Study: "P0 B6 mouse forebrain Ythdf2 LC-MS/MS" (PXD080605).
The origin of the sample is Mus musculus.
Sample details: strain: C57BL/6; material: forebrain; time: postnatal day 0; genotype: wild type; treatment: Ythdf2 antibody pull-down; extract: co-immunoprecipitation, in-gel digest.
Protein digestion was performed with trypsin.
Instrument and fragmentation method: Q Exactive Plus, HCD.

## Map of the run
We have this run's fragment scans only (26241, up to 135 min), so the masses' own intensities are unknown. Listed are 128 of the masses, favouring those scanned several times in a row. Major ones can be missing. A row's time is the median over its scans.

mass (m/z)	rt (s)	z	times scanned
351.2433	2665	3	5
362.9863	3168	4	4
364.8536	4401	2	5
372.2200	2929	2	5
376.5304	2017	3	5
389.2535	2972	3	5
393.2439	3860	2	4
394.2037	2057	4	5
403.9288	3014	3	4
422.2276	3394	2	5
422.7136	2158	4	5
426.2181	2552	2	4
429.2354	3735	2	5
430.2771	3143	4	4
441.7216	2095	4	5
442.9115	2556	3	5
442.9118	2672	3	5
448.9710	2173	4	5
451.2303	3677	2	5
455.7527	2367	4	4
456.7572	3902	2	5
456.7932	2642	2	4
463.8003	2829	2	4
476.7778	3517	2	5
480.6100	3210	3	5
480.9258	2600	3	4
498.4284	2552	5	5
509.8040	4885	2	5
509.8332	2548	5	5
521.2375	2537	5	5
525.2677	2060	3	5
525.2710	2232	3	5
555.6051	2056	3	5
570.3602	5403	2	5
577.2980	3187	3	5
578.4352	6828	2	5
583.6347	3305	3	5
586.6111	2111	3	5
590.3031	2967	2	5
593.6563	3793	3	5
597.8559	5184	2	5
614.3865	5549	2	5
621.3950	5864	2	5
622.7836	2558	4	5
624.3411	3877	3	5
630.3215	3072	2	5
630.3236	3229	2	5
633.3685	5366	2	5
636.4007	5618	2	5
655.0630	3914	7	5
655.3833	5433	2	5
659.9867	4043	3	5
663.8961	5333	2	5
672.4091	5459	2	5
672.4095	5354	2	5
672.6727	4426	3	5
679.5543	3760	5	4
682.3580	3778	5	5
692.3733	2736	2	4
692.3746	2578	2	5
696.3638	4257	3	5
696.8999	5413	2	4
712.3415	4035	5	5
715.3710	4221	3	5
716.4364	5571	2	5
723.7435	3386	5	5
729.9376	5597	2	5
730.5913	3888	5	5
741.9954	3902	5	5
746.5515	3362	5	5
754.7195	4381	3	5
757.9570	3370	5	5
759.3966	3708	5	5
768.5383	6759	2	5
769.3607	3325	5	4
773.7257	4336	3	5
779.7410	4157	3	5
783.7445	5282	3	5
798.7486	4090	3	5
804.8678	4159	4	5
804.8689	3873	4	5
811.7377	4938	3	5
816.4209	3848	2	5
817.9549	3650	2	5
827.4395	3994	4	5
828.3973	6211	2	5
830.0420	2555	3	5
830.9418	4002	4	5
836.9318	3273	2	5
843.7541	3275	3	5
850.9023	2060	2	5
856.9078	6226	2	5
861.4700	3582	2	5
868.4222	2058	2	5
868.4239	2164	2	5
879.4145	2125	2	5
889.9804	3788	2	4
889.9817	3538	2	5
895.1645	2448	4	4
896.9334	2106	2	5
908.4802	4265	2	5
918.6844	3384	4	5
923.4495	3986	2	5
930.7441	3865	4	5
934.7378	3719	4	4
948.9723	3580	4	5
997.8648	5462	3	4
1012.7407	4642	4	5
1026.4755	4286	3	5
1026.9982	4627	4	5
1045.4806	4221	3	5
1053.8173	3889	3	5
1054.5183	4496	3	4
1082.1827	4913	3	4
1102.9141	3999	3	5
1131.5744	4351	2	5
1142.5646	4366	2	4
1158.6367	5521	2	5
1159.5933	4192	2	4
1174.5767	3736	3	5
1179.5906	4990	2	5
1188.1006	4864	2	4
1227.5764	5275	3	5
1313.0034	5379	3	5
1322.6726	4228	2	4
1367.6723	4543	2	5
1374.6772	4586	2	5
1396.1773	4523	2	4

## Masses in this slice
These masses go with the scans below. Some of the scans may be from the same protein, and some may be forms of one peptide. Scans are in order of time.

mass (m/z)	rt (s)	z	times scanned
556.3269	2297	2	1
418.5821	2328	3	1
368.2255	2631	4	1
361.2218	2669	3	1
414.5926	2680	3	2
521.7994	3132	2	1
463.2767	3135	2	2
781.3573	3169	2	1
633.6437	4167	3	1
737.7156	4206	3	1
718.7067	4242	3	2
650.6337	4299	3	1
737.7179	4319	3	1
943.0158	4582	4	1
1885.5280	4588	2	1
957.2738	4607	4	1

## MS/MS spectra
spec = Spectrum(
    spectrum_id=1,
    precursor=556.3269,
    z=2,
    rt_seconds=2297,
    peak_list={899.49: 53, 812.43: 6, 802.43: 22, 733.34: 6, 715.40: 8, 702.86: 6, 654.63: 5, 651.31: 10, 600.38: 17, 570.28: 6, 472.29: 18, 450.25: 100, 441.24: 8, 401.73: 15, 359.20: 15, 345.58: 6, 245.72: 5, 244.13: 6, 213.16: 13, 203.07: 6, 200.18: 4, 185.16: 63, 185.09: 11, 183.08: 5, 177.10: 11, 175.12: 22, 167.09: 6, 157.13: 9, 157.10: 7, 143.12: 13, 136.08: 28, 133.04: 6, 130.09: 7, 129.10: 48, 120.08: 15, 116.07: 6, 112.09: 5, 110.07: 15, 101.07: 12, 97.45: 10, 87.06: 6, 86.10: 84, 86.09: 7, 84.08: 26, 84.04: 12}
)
Candidates: {"LVPSDKLSPR": "99%"}
From: Centrosomal protein of 170 kDa (Cep170, Q6A065)
What each peak is: immonium K-NH3 at 84.08, immonium L/I at 86.10, immonium R-NH3 at 112.09, int PS-CO at 157.10, y1 at 175.12, int PS at 185.09, a2 at 185.16, int SD at 203.07, b2 at 213.16, int DK at 244.13, y3 at 359.20, y7²⁺ at 401.73, y8-H2O²⁺ at 441.24, y8²⁺ at 450.25, y4 at 472.29, y5 at 600.38, y6 at 715.40, y7 at 802.43, y8 at 899.49

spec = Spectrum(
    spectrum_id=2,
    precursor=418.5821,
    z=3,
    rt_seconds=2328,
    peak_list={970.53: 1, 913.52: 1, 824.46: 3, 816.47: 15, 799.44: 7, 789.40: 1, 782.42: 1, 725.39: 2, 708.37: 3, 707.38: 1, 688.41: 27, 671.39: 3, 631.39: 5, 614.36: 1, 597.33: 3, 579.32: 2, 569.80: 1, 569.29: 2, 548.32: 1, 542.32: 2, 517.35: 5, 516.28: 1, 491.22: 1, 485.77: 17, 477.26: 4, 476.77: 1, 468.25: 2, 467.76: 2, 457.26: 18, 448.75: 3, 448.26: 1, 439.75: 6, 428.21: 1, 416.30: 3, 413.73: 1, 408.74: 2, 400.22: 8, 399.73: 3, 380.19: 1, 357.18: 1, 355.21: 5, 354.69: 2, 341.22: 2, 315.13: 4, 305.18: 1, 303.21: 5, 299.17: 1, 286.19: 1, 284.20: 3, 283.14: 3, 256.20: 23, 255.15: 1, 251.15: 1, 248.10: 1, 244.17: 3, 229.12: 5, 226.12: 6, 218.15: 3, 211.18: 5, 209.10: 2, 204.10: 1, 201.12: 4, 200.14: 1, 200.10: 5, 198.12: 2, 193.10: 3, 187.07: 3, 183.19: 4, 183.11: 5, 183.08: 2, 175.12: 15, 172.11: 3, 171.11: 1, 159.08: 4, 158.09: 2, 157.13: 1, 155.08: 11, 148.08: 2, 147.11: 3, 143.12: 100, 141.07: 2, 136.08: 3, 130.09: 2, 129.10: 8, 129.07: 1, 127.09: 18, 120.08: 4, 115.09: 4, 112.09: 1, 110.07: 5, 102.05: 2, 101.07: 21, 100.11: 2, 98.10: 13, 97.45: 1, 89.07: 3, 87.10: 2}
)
Candidates: {"[+57.0215]-ILGPQGNTIKR": "90%"}
From: KH domain-containing, RNA-binding, signal transduction-associated protein 1 (Khdrbs1, Q60749)
What each peak is: immonium Q at 101.07, immonium R-NH3 at 112.09, int GP-CO at 127.09, a1 at 143.12, int GP at 155.08, y1-NH3 at 158.09, b1 at 171.11, y1 at 175.12, int PQ-CO at 198.12, y3-NH3²⁺ at 200.14, int PQ at 226.12, a2 at 256.20, int GPQ at 283.14, b2 at 284.20, y2-NH3 at 286.19, y2 at 303.21, y8³⁺ at 305.18, b3 at 341.22, y7-H2O²⁺ at 399.73, y7-NH3²⁺ at 400.22, y7²⁺ at 408.74, y3 at 416.30, y8-H2O²⁺ at 448.26, y8-NH3²⁺ at 448.75, y8²⁺ at 457.26, y9-H2O²⁺ at 476.77, y9-NH3²⁺ at 477.26, y9²⁺ at 485.77, y4 at 517.35, y10²⁺ at 542.32, b5-H2O at 548.32, y5-NH3 at 614.36, y5 at 631.39, y6 at 688.41, y7-NH3 at 799.44, y7 at 816.47, y8 at 913.52, y9 at 970.53

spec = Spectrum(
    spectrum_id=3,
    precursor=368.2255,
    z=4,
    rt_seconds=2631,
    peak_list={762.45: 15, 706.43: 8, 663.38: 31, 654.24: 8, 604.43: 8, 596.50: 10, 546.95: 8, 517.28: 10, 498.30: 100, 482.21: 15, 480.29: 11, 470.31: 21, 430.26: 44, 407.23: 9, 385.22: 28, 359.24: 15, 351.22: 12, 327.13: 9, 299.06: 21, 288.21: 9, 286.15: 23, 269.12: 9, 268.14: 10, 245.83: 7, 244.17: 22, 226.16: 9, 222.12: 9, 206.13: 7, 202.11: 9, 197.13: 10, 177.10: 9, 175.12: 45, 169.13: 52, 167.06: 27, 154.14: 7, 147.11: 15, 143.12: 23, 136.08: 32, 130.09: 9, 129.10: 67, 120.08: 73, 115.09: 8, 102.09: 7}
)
Candidates: {"ERVLIPVKQYPK": "99%"}
From: KH domain-containing, RNA-binding, signal transduction-associated protein 1 (Khdrbs1, Q60749) (or a close relative)
What each peak is: y1-H2O at 129.10, y1-NH3 at 130.09, immonium Y at 136.08, y1 at 147.11, int PV-CO at 169.13, int PV at 197.13, y2-H2O at 226.16, y2 at 244.17, b2-H2O at 268.14, b2-NH3 at 269.12, b2 at 286.15, b3 at 385.22, y3 at 407.23, y7²⁺ at 430.26, a4 at 470.31, b4-H2O at 480.29, b4 at 498.30, y5 at 663.38, y6 at 762.45

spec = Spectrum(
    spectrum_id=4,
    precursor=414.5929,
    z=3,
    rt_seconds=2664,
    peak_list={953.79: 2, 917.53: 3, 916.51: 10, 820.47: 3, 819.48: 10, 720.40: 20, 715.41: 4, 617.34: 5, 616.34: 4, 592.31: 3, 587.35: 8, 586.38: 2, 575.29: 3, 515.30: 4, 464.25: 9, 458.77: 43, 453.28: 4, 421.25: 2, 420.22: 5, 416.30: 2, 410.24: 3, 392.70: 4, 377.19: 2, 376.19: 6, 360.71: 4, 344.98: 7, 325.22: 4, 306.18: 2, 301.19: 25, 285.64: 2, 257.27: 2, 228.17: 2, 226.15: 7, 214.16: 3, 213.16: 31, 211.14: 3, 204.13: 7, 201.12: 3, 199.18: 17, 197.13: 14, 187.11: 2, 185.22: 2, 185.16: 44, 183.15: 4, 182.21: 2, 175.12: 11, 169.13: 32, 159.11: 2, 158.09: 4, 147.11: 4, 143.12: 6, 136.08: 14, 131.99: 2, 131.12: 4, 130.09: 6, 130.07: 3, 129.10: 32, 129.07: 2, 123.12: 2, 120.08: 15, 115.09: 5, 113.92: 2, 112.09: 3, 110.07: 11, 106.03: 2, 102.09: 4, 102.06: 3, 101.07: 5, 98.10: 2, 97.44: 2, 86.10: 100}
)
Candidates: unknown

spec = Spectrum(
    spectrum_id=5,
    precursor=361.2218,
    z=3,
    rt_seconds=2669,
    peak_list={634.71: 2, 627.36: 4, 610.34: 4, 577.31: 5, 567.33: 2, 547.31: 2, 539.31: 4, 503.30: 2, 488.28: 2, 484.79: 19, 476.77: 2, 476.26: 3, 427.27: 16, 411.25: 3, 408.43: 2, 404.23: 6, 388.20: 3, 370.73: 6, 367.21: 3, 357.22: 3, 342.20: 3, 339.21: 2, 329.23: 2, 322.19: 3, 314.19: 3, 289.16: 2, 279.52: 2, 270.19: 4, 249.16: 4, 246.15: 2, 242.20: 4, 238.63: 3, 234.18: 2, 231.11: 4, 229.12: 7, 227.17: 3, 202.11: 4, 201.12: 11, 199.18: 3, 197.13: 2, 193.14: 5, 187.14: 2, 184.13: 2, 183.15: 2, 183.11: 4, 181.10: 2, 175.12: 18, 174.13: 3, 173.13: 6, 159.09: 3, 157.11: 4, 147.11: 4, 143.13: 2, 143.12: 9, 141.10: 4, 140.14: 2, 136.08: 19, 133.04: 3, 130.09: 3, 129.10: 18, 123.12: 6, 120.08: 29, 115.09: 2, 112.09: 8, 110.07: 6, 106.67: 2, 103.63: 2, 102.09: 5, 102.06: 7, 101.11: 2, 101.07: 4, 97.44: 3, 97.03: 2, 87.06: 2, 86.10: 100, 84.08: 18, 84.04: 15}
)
Candidates: {"IDLLAQPRR": "99%"}
From: Centrosomal protein of 170 kDa (Cep170, Q6A065)
What each peak is: immonium Q-NH3 at 84.04, immonium L/I at 86.10, immonium Q at 101.07, immonium R-NH3 at 112.09, y1-H2O at 157.11, y1 at 175.12, int LL-CO at 199.18, a2 at 201.12, int LL at 227.17, b2 at 229.12, y5²⁺ at 314.19, b3 at 342.20, y6²⁺ at 370.73, y3-NH3 at 411.25, y7²⁺ at 427.27, y8²⁺ at 484.79, y5-NH3 at 610.34, y5 at 627.36

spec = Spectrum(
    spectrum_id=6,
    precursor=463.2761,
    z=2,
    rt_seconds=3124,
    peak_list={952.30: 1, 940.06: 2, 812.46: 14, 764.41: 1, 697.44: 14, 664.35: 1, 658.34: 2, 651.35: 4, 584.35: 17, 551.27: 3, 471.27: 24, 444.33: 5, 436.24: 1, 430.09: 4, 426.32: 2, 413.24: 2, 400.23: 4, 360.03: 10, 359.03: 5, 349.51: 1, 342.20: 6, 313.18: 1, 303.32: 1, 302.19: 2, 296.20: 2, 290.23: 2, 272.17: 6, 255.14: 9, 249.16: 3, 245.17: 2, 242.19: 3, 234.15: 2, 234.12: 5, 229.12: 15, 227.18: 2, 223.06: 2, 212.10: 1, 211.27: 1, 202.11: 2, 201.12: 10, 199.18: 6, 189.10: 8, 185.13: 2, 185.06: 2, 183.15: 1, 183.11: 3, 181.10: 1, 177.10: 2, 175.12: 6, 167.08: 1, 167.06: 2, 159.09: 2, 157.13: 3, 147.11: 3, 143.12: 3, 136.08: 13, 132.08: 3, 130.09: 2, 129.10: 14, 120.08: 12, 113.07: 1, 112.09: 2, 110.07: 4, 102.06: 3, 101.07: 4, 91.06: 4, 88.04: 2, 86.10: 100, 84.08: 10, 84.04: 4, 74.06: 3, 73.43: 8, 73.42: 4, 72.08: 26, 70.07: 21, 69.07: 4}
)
Compared with scan 5, the neutral mass is about 156.11 Da lighter. Shared peaks include that scan's b2, b3 and y1. Moved by the same mass: scan 5's y5 to 471.27 (y4 here).
Candidates: {"IDLLAQPR": "99%"}
From: Centrosomal protein of 170 kDa (Cep170, Q6A065)
What each peak is: immonium P at 70.07, immonium Q-NH3 at 84.04, immonium L/I at 86.10, immonium D at 88.04, immonium Q at 101.07, immonium R-NH3 at 112.09, int LA-CO at 157.13, y1 at 175.12, int LA at 185.13, int LL-CO at 199.18, a2 at 201.12, int LL at 227.18, b2 at 229.12, y2-NH3 at 255.14, y2 at 272.17, int LAQ at 313.18, b3 at 342.20, y3 at 400.23, y4 at 471.27, y5 at 584.35, y6 at 697.44, y7 at 812.46

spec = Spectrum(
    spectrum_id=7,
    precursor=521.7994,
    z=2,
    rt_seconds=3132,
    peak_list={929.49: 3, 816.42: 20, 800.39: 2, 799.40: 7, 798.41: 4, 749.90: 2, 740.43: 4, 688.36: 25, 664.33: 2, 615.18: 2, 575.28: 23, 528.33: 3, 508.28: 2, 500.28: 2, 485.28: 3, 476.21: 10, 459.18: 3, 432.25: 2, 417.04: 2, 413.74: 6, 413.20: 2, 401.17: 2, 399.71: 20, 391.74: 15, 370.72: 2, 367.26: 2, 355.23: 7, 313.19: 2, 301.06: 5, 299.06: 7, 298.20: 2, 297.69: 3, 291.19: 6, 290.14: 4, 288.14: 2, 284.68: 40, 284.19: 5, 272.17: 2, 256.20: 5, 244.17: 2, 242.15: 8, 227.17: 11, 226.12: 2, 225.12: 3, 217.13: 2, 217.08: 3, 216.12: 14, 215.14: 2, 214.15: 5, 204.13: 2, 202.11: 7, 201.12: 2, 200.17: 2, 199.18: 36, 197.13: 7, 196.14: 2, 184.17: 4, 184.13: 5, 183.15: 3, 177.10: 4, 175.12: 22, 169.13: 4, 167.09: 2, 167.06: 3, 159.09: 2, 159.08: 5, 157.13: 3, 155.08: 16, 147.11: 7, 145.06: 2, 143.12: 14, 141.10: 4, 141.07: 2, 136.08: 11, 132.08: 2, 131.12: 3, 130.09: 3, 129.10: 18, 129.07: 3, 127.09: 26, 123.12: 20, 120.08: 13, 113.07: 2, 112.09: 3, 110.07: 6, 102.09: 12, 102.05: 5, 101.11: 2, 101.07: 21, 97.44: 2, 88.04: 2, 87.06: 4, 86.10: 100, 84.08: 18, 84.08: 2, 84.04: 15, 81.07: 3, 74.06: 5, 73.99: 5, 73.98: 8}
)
Candidates: {"LLQVAVEDR": "55%"}
From: Dystrophin (Dmd, P11531), if the peptide is right
What each peak is: immonium E-H2O at 84.04, immonium L/I at 86.10, immonium D at 88.04, immonium Q at 101.07, immonium E at 102.05, immonium R-NH3 at 112.09, y1 at 175.12, a2 at 199.18, b2 at 227.17, y2 at 290.14, b3 at 355.23, y7-H2O²⁺ at 399.71, y3-H2O at 401.17, y6 at 688.36, y7-H2O at 798.41, y7-NH3 at 799.40, y7 at 816.42

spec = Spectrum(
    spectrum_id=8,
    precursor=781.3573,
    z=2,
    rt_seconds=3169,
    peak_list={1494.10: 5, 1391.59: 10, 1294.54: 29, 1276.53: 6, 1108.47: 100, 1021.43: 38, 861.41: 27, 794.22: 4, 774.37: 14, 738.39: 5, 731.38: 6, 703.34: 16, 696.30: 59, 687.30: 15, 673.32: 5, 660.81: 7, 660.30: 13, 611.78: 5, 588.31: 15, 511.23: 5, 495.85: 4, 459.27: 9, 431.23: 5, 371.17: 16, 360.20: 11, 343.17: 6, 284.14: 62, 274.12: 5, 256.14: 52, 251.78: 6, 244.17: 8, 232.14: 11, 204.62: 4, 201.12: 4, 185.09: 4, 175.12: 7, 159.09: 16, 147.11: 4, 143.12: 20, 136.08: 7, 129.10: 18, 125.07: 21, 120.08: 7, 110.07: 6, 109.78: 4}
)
Candidates: none found

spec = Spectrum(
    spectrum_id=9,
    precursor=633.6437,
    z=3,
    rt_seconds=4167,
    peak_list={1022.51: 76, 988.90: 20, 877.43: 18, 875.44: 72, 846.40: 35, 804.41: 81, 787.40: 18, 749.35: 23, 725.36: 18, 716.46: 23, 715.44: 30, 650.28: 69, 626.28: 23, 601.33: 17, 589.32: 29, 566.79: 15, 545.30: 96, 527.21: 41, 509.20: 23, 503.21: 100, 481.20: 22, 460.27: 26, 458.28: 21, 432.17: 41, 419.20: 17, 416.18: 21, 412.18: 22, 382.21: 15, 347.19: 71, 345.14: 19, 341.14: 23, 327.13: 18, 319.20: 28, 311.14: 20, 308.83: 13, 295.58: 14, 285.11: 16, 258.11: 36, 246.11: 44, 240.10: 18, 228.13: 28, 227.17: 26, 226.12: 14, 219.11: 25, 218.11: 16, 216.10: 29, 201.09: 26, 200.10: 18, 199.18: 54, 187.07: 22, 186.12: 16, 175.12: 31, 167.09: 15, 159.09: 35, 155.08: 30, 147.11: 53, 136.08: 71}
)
Candidates: {"[+57.0215]-STGEAFVQFASQEIAEK": "75%"}
From: Heterogeneous nuclear ribonucleoprotein H (Hnrnph1, O35737) (or a close relative), if the peptide is right
What each peak is: y1 at 147.11, int GE at 187.07, int EA at 201.09, int SQ at 216.10, a2 at 218.11, int AF at 219.11, int VQ at 228.13, int QE-H2O at 240.10, b2 at 246.11, int QE at 258.11, b3-H2O at 285.11, y3 at 347.19, b4 at 432.17, y4 at 460.27, b5 at 503.21, y10-H2O²⁺ at 566.79, y5 at 589.32, b6 at 650.28, b7 at 749.35, y7 at 804.41, y8 at 875.44, y9 at 1022.51

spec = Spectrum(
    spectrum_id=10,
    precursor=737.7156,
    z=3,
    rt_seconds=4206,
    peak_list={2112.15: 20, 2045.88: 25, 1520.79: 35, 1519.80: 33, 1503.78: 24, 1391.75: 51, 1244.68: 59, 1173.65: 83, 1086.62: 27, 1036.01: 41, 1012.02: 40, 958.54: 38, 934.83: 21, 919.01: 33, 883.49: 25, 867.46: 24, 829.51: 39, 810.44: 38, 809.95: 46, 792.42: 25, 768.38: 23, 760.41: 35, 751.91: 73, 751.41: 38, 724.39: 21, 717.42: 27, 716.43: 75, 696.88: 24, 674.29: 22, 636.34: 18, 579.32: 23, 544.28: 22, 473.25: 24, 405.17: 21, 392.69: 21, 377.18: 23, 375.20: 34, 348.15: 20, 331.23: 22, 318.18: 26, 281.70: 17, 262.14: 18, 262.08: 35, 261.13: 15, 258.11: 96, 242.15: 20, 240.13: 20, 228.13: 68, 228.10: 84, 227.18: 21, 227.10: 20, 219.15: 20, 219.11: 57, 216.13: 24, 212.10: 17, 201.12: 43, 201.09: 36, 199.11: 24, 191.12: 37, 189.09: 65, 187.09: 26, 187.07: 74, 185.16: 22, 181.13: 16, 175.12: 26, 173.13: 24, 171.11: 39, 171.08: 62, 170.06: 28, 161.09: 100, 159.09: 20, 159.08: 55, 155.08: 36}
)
Candidates: {"STGEAFVQFASQEIAE[+57.0215]KALK": "50%", "STGEAFVQFASQEIAEK[+57.0215]ALK": "20%"}
Positional isomers that this scan does not fully resolve.
From: Heterogeneous nuclear ribonucleoprotein H (Hnrnph1, O35737) (or a close relative), if the peptide is right
What each peak is, assuming the first: a2 at 161.09, b2-H2O at 171.08, b2 at 189.09, b3-H2O at 228.10, int GEA at 258.11, int AFV at 318.18, y3 at 331.23, int EAF at 348.15, int FVQ at 375.20, int GEAF at 405.17, y6 at 716.43, y13-H2O²⁺ at 751.41, y13-NH3²⁺ at 751.91, y13²⁺ at 760.41, y14²⁺ at 809.95, y7 at 829.51, y15²⁺ at 883.49, y16²⁺ at 919.01, y8 at 958.54, y18²⁺ at 1012.02, y9 at 1086.62, y10 at 1173.65, y11 at 1244.68, y12 at 1391.75, y13 at 1519.80, y13+i at 1520.79

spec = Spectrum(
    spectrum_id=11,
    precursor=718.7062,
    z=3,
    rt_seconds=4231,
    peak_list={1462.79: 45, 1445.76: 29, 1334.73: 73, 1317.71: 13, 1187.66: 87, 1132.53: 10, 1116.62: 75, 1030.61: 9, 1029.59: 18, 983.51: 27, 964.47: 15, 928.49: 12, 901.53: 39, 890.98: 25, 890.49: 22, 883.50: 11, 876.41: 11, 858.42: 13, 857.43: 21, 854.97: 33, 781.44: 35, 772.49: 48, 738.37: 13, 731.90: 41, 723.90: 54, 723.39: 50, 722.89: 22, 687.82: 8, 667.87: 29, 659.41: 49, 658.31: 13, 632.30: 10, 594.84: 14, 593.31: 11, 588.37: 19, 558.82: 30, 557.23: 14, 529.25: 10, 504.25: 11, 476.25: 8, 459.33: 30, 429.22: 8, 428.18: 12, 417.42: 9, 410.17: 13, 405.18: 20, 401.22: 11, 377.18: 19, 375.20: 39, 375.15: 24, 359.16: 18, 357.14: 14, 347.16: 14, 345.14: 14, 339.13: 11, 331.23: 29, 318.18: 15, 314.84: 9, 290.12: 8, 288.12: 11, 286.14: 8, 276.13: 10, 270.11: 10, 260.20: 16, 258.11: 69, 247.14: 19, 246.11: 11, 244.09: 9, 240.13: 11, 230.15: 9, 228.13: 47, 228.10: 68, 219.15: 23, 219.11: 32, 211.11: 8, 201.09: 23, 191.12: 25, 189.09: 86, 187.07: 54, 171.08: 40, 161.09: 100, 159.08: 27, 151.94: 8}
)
Candidates: {"STGEAFVQFASQEIAEKALK": "99%"}
From: Heterogeneous nuclear ribonucleoprotein H (Hnrnph1, O35737) (or a close relative)
What each peak is: int TG at 159.08, a2 at 161.09, b2-H2O at 171.08, int GE at 187.07, b2 at 189.09, int AF-CO at 191.12, int EA at 201.09, int AF at 219.11, int FV-CO at 219.15, b3-H2O at 228.10, int VQ at 228.13, b3 at 246.11, int FV at 247.14, int QE at 258.11, y2 at 260.20, int TGE-H2O at 270.11, int QF at 276.13, int TGE at 288.12, int AFV at 318.18, y3 at 331.23, int SQE at 345.14, b4-H2O at 357.14, int TGEA at 359.16, b4 at 375.15, int FVQ at 375.20, int GEAF at 405.18, b5-H2O at 428.18, y4 at 459.33, y10²⁺ at 558.82, y5 at 588.37, y6 at 659.41, y12²⁺ at 667.87, y13-H2O²⁺ at 722.89, y13-NH3²⁺ at 723.39, y13-NH3²⁺+i at 723.90, y13²⁺ at 731.90, y7 at 772.49, y14²⁺ at 781.44, y15²⁺ at 854.97, y16²⁺ at 890.49, y8 at 901.53, y18²⁺ at 983.51, y9 at 1029.59, y10 at 1116.62, y11 at 1187.66, y12-NH3 at 1317.71, y12 at 1334.73, y13-NH3 at 1445.76, y13 at 1462.79

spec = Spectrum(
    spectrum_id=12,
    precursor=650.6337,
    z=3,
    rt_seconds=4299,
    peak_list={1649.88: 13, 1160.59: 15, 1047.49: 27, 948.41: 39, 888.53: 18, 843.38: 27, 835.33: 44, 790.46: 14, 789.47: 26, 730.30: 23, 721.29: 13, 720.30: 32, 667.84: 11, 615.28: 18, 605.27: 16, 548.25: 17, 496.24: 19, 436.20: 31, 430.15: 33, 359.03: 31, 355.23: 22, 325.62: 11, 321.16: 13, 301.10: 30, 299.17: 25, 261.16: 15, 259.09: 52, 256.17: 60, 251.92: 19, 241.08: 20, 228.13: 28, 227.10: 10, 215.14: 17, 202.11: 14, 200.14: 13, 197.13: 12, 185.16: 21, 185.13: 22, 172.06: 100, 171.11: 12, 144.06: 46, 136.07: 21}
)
Candidates: unidentified

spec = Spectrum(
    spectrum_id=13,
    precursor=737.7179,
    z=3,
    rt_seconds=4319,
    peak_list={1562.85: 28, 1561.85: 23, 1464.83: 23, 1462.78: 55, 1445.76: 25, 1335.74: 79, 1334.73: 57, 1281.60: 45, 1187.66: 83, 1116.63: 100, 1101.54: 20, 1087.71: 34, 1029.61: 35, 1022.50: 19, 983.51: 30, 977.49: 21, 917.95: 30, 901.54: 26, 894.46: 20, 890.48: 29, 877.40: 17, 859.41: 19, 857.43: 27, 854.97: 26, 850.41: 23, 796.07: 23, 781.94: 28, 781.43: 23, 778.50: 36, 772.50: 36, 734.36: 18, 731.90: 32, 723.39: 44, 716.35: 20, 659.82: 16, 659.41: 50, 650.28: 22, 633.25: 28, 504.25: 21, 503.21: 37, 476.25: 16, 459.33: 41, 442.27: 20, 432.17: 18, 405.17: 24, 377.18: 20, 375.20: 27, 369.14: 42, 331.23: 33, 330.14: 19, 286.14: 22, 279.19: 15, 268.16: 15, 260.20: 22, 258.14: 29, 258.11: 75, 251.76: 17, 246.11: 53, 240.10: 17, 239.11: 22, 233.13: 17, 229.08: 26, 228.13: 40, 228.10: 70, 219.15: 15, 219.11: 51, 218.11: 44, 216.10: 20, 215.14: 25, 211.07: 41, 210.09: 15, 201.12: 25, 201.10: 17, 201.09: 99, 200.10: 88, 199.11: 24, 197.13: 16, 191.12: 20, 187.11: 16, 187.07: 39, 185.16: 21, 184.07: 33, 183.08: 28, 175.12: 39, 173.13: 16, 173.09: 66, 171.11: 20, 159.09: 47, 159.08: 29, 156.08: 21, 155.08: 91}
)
Candidates: {"[+57.0215]-STGEAFVQFASQEIAEKALK": "40%", "STGE[+57.0215]AFVQFASQEIAEKALK": "20%"}
Positional isomers that this scan does not fully resolve.
From: Heterogeneous nuclear ribonucleoprotein H (Hnrnph1, O35737) (or a close relative), if the peptide is right
What each peak is, assuming the first: a2 at 218.11, b2-H2O at 228.10, int GEA-H2O at 240.10, b2 at 246.11, int GEA at 258.11, y2 at 260.20, y3 at 331.23, int FVQ at 375.20, int GEAF at 405.17, b4 at 432.17, y8-H2O²⁺ at 442.27, y4 at 459.33, b5 at 503.21, b6 at 650.28, y6 at 659.41, y13-NH3²⁺ at 723.39, y13²⁺ at 731.90, y7 at 772.50, y14²⁺ at 781.43, y15²⁺ at 854.97, b8-H2O at 859.41, b8 at 877.40, y16²⁺ at 890.48, y8 at 901.54, y18²⁺ at 983.51, y9 at 1029.61, y10 at 1116.63, y11 at 1187.66, y12 at 1334.73, y12+i at 1335.74, y13-NH3 at 1445.76, y13 at 1462.78, y14 at 1561.85, y14+i at 1562.85

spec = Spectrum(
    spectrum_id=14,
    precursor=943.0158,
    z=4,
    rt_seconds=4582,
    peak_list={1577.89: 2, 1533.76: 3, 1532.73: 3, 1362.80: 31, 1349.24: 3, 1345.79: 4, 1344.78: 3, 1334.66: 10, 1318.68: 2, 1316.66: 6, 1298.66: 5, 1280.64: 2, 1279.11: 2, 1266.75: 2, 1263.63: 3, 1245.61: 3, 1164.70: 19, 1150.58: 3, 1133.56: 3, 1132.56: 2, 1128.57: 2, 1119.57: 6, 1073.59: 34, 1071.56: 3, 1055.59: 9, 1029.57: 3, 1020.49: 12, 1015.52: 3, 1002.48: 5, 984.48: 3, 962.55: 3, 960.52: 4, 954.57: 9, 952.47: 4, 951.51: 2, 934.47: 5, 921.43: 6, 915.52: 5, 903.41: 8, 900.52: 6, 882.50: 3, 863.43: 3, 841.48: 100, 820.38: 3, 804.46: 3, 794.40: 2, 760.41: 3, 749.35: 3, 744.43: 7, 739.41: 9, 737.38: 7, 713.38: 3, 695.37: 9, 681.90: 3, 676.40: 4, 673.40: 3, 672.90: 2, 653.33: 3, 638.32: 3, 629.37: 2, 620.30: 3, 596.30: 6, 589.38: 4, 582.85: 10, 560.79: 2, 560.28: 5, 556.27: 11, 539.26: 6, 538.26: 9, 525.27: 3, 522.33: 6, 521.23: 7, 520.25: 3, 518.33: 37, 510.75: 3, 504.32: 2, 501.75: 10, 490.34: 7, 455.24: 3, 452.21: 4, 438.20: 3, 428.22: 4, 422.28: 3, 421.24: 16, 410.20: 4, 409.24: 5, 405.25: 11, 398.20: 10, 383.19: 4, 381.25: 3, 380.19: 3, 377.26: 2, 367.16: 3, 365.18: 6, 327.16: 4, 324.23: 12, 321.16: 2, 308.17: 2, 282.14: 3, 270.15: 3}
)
Candidates: {"ASPATQPPPLLPPSTPGPDATVVGSAPTPLLPPSATAAVK": "90%"}
From: KH domain-containing, RNA-binding, signal transduction-associated protein 1 (Khdrbs1, Q60749)
What each peak is: int PAT at 270.15, int PPS at 282.14, int PLL at 324.23, b4 at 327.16, int PGPD at 367.16, int PPST at 383.19, int PATQ at 398.20, int PPPL at 405.25, int PTPL at 409.24, b5-H2O at 410.20, y9²⁺ at 421.24, b5 at 428.22, int PGPDA at 438.20, int PPPLL at 518.33, int PTPLL at 522.33, int PPSATA at 525.27, b6-H2O at 538.26, b6 at 556.27, y12²⁺ at 582.85, y7-H2O at 629.37, b7 at 653.33, y14-H2O²⁺ at 672.90, y14-H2O²⁺+i at 673.40, y14²⁺ at 681.90, y8 at 744.43, y9 at 841.48, y10 at 954.57, b10 at 960.52, b11-H2O at 1055.59, b11 at 1073.59, y12 at 1164.70, y14-H2O at 1344.78, y14-NH3 at 1345.79, y14 at 1362.80, y17 at 1577.89

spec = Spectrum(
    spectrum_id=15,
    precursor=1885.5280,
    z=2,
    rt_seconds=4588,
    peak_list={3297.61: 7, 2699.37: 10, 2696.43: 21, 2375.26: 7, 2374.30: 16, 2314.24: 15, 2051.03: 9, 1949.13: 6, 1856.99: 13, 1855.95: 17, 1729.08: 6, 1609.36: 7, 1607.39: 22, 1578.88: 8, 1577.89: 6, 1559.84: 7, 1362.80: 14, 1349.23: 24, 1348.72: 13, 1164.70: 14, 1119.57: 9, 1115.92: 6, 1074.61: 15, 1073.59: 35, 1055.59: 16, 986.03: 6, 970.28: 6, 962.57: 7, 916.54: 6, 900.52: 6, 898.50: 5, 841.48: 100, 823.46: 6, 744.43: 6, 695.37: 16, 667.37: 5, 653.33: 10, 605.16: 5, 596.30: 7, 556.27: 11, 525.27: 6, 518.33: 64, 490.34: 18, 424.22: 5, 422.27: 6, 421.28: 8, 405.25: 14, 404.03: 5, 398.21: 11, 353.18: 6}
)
Candidates: {"ASPATQPPPLLPPSTPGPDATVVGSAPTPLLPPSATAAVK as its M+1 isotope": "60%"}
From: KH domain-containing, RNA-binding, signal transduction-associated protein 1 (Khdrbs1, Q60749), if the peptide is right
What each peak is: int TPGP at 353.18, int PATQ at 398.21, int PPPL at 405.25, int PPLL at 421.28, int TQPP at 424.22, int PPPLL at 518.33, b6 at 556.27, b7 at 653.33, y8 at 744.43, y9-H2O at 823.46, y9 at 841.48, b11-H2O at 1055.59, b11 at 1073.59, y12 at 1164.70, y29²⁺ at 1348.72, y29²⁺+i at 1349.23, y14 at 1362.80, y17 at 1577.89, y34²⁺ at 1607.39, y25 at 2314.24, y29 at 2696.43

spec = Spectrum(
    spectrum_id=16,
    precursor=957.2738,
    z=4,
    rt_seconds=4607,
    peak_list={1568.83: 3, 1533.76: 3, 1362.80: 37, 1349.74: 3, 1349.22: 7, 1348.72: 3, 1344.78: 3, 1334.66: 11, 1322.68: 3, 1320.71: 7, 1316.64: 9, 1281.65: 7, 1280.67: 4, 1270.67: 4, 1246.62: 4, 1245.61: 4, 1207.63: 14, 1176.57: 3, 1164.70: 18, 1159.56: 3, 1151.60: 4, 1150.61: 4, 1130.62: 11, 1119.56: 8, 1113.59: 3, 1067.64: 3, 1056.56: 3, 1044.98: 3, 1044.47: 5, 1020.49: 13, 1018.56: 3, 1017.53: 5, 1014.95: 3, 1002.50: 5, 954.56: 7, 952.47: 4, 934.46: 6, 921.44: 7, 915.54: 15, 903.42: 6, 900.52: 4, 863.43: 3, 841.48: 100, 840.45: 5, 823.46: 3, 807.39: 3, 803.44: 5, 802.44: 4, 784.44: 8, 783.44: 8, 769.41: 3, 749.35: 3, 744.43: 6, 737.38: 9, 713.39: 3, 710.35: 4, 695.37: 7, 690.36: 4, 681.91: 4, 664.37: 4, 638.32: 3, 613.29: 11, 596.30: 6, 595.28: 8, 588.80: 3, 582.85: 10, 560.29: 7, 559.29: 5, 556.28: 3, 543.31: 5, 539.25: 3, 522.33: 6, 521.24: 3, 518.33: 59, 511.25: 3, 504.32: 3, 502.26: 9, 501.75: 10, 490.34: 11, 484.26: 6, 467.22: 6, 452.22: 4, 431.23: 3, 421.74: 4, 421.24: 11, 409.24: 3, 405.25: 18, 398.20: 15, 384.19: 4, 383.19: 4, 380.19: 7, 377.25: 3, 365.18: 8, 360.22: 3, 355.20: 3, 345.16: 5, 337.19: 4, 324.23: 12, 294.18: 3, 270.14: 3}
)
Candidates: {"[+57.0215]-ASPATQPPPLLPPSTPGPDATVVGSAPTPLLPPSATAAVK": "35%"}
From: KH domain-containing, RNA-binding, signal transduction-associated protein 1 (Khdrbs1, Q60749), if the peptide is right
What each peak is: int PAT at 270.14, int PLL at 324.23, int PPST at 383.19, b4 at 384.19, int PATQ at 398.20, int PPPL at 405.25, int PTPL at 409.24, y9²⁺ at 421.24, b5-H2O at 467.22, int PPPLL at 518.33, int PTPLL at 522.33, int PGPDAT at 539.25, y6-NH3 at 543.31, y12²⁺ at 582.85, b6-H2O at 595.28, b6 at 613.29, y14²⁺ at 681.91, b7 at 710.35, y8 at 744.43, b8 at 807.39, y9-H2O at 823.46, y9 at 841.48, y10 at 954.56, b10 at 1017.53, y11 at 1067.64, b11-NH3 at 1113.59, b11 at 1130.62, y12 at 1164.70, y14-H2O at 1344.78, y29²⁺ at 1348.72, y29²⁺+i at 1349.22, y14 at 1362.80

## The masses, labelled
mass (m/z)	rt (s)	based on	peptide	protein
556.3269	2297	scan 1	LVPSDKLSPR	Cep170
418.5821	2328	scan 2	[+57.0215]-ILGPQGNTIKR	Khdrbs1
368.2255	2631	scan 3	ERVLIPVKQYPK	Khdrbs1 (or a close relative)
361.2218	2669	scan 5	IDLLAQPRR	Cep170
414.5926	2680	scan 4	unknown	-
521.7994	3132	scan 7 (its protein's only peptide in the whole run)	LLQVAVEDR (uncertain)	Dmd, if the peptide is right (rests on one peptide)
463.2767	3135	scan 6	IDLLAQPR	Cep170
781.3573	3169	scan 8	unknown	-
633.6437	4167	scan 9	[+57.0215]-STGEAFVQFASQEIAEK (uncertain)	Hnrnph1 (or a close relative), if the peptide is right
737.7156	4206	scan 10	STGEAFVQFASQEIAE[+57.0215]KALK (uncertain)	Hnrnph1 (or a close relative), if the peptide is right
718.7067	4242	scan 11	STGEAFVQFASQEIAEKALK	Hnrnph1 (or a close relative)
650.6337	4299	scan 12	unknown	-
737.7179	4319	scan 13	[+57.0215]-STGEAFVQFASQEIAEKALK (only a guess)	Hnrnph1 (or a close relative), if the peptide is right
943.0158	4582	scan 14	ASPATQPPPLLPPSTPGPDATVVGSAPTPLLPPSATAAVK	Khdrbs1
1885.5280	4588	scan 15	ASPATQPPPLLPPSTPGPDATVVGSAPTPLLPPSATAAVK as its M+1 isotope (uncertain)	Khdrbs1, if the peptide is right
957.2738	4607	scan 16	[+57.0215]-ASPATQPPPLLPPSTPGPDATVVGSAPTPLLPPSATAAVK (only a guess)	Khdrbs1, if the peptide is right

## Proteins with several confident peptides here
- Scans 1, 5 and 6: 3 peptides of Centrosomal protein of 170 kDa (Cep170, Q6A065). These scans cover residues 1137-1145 and 1181-1190 of its 1588 residues.
- Scans 2, 3 and 14: 3 peptides of KH domain-containing, RNA-binding, signal transduction-associated protein 1 (Khdrbs1, Q60749). These scans cover residues 57-96, 158-169 and 176-186 of its 443 residues. 1 of the peptides could also come from a close relative. Scans 15 and 16 may belong here too.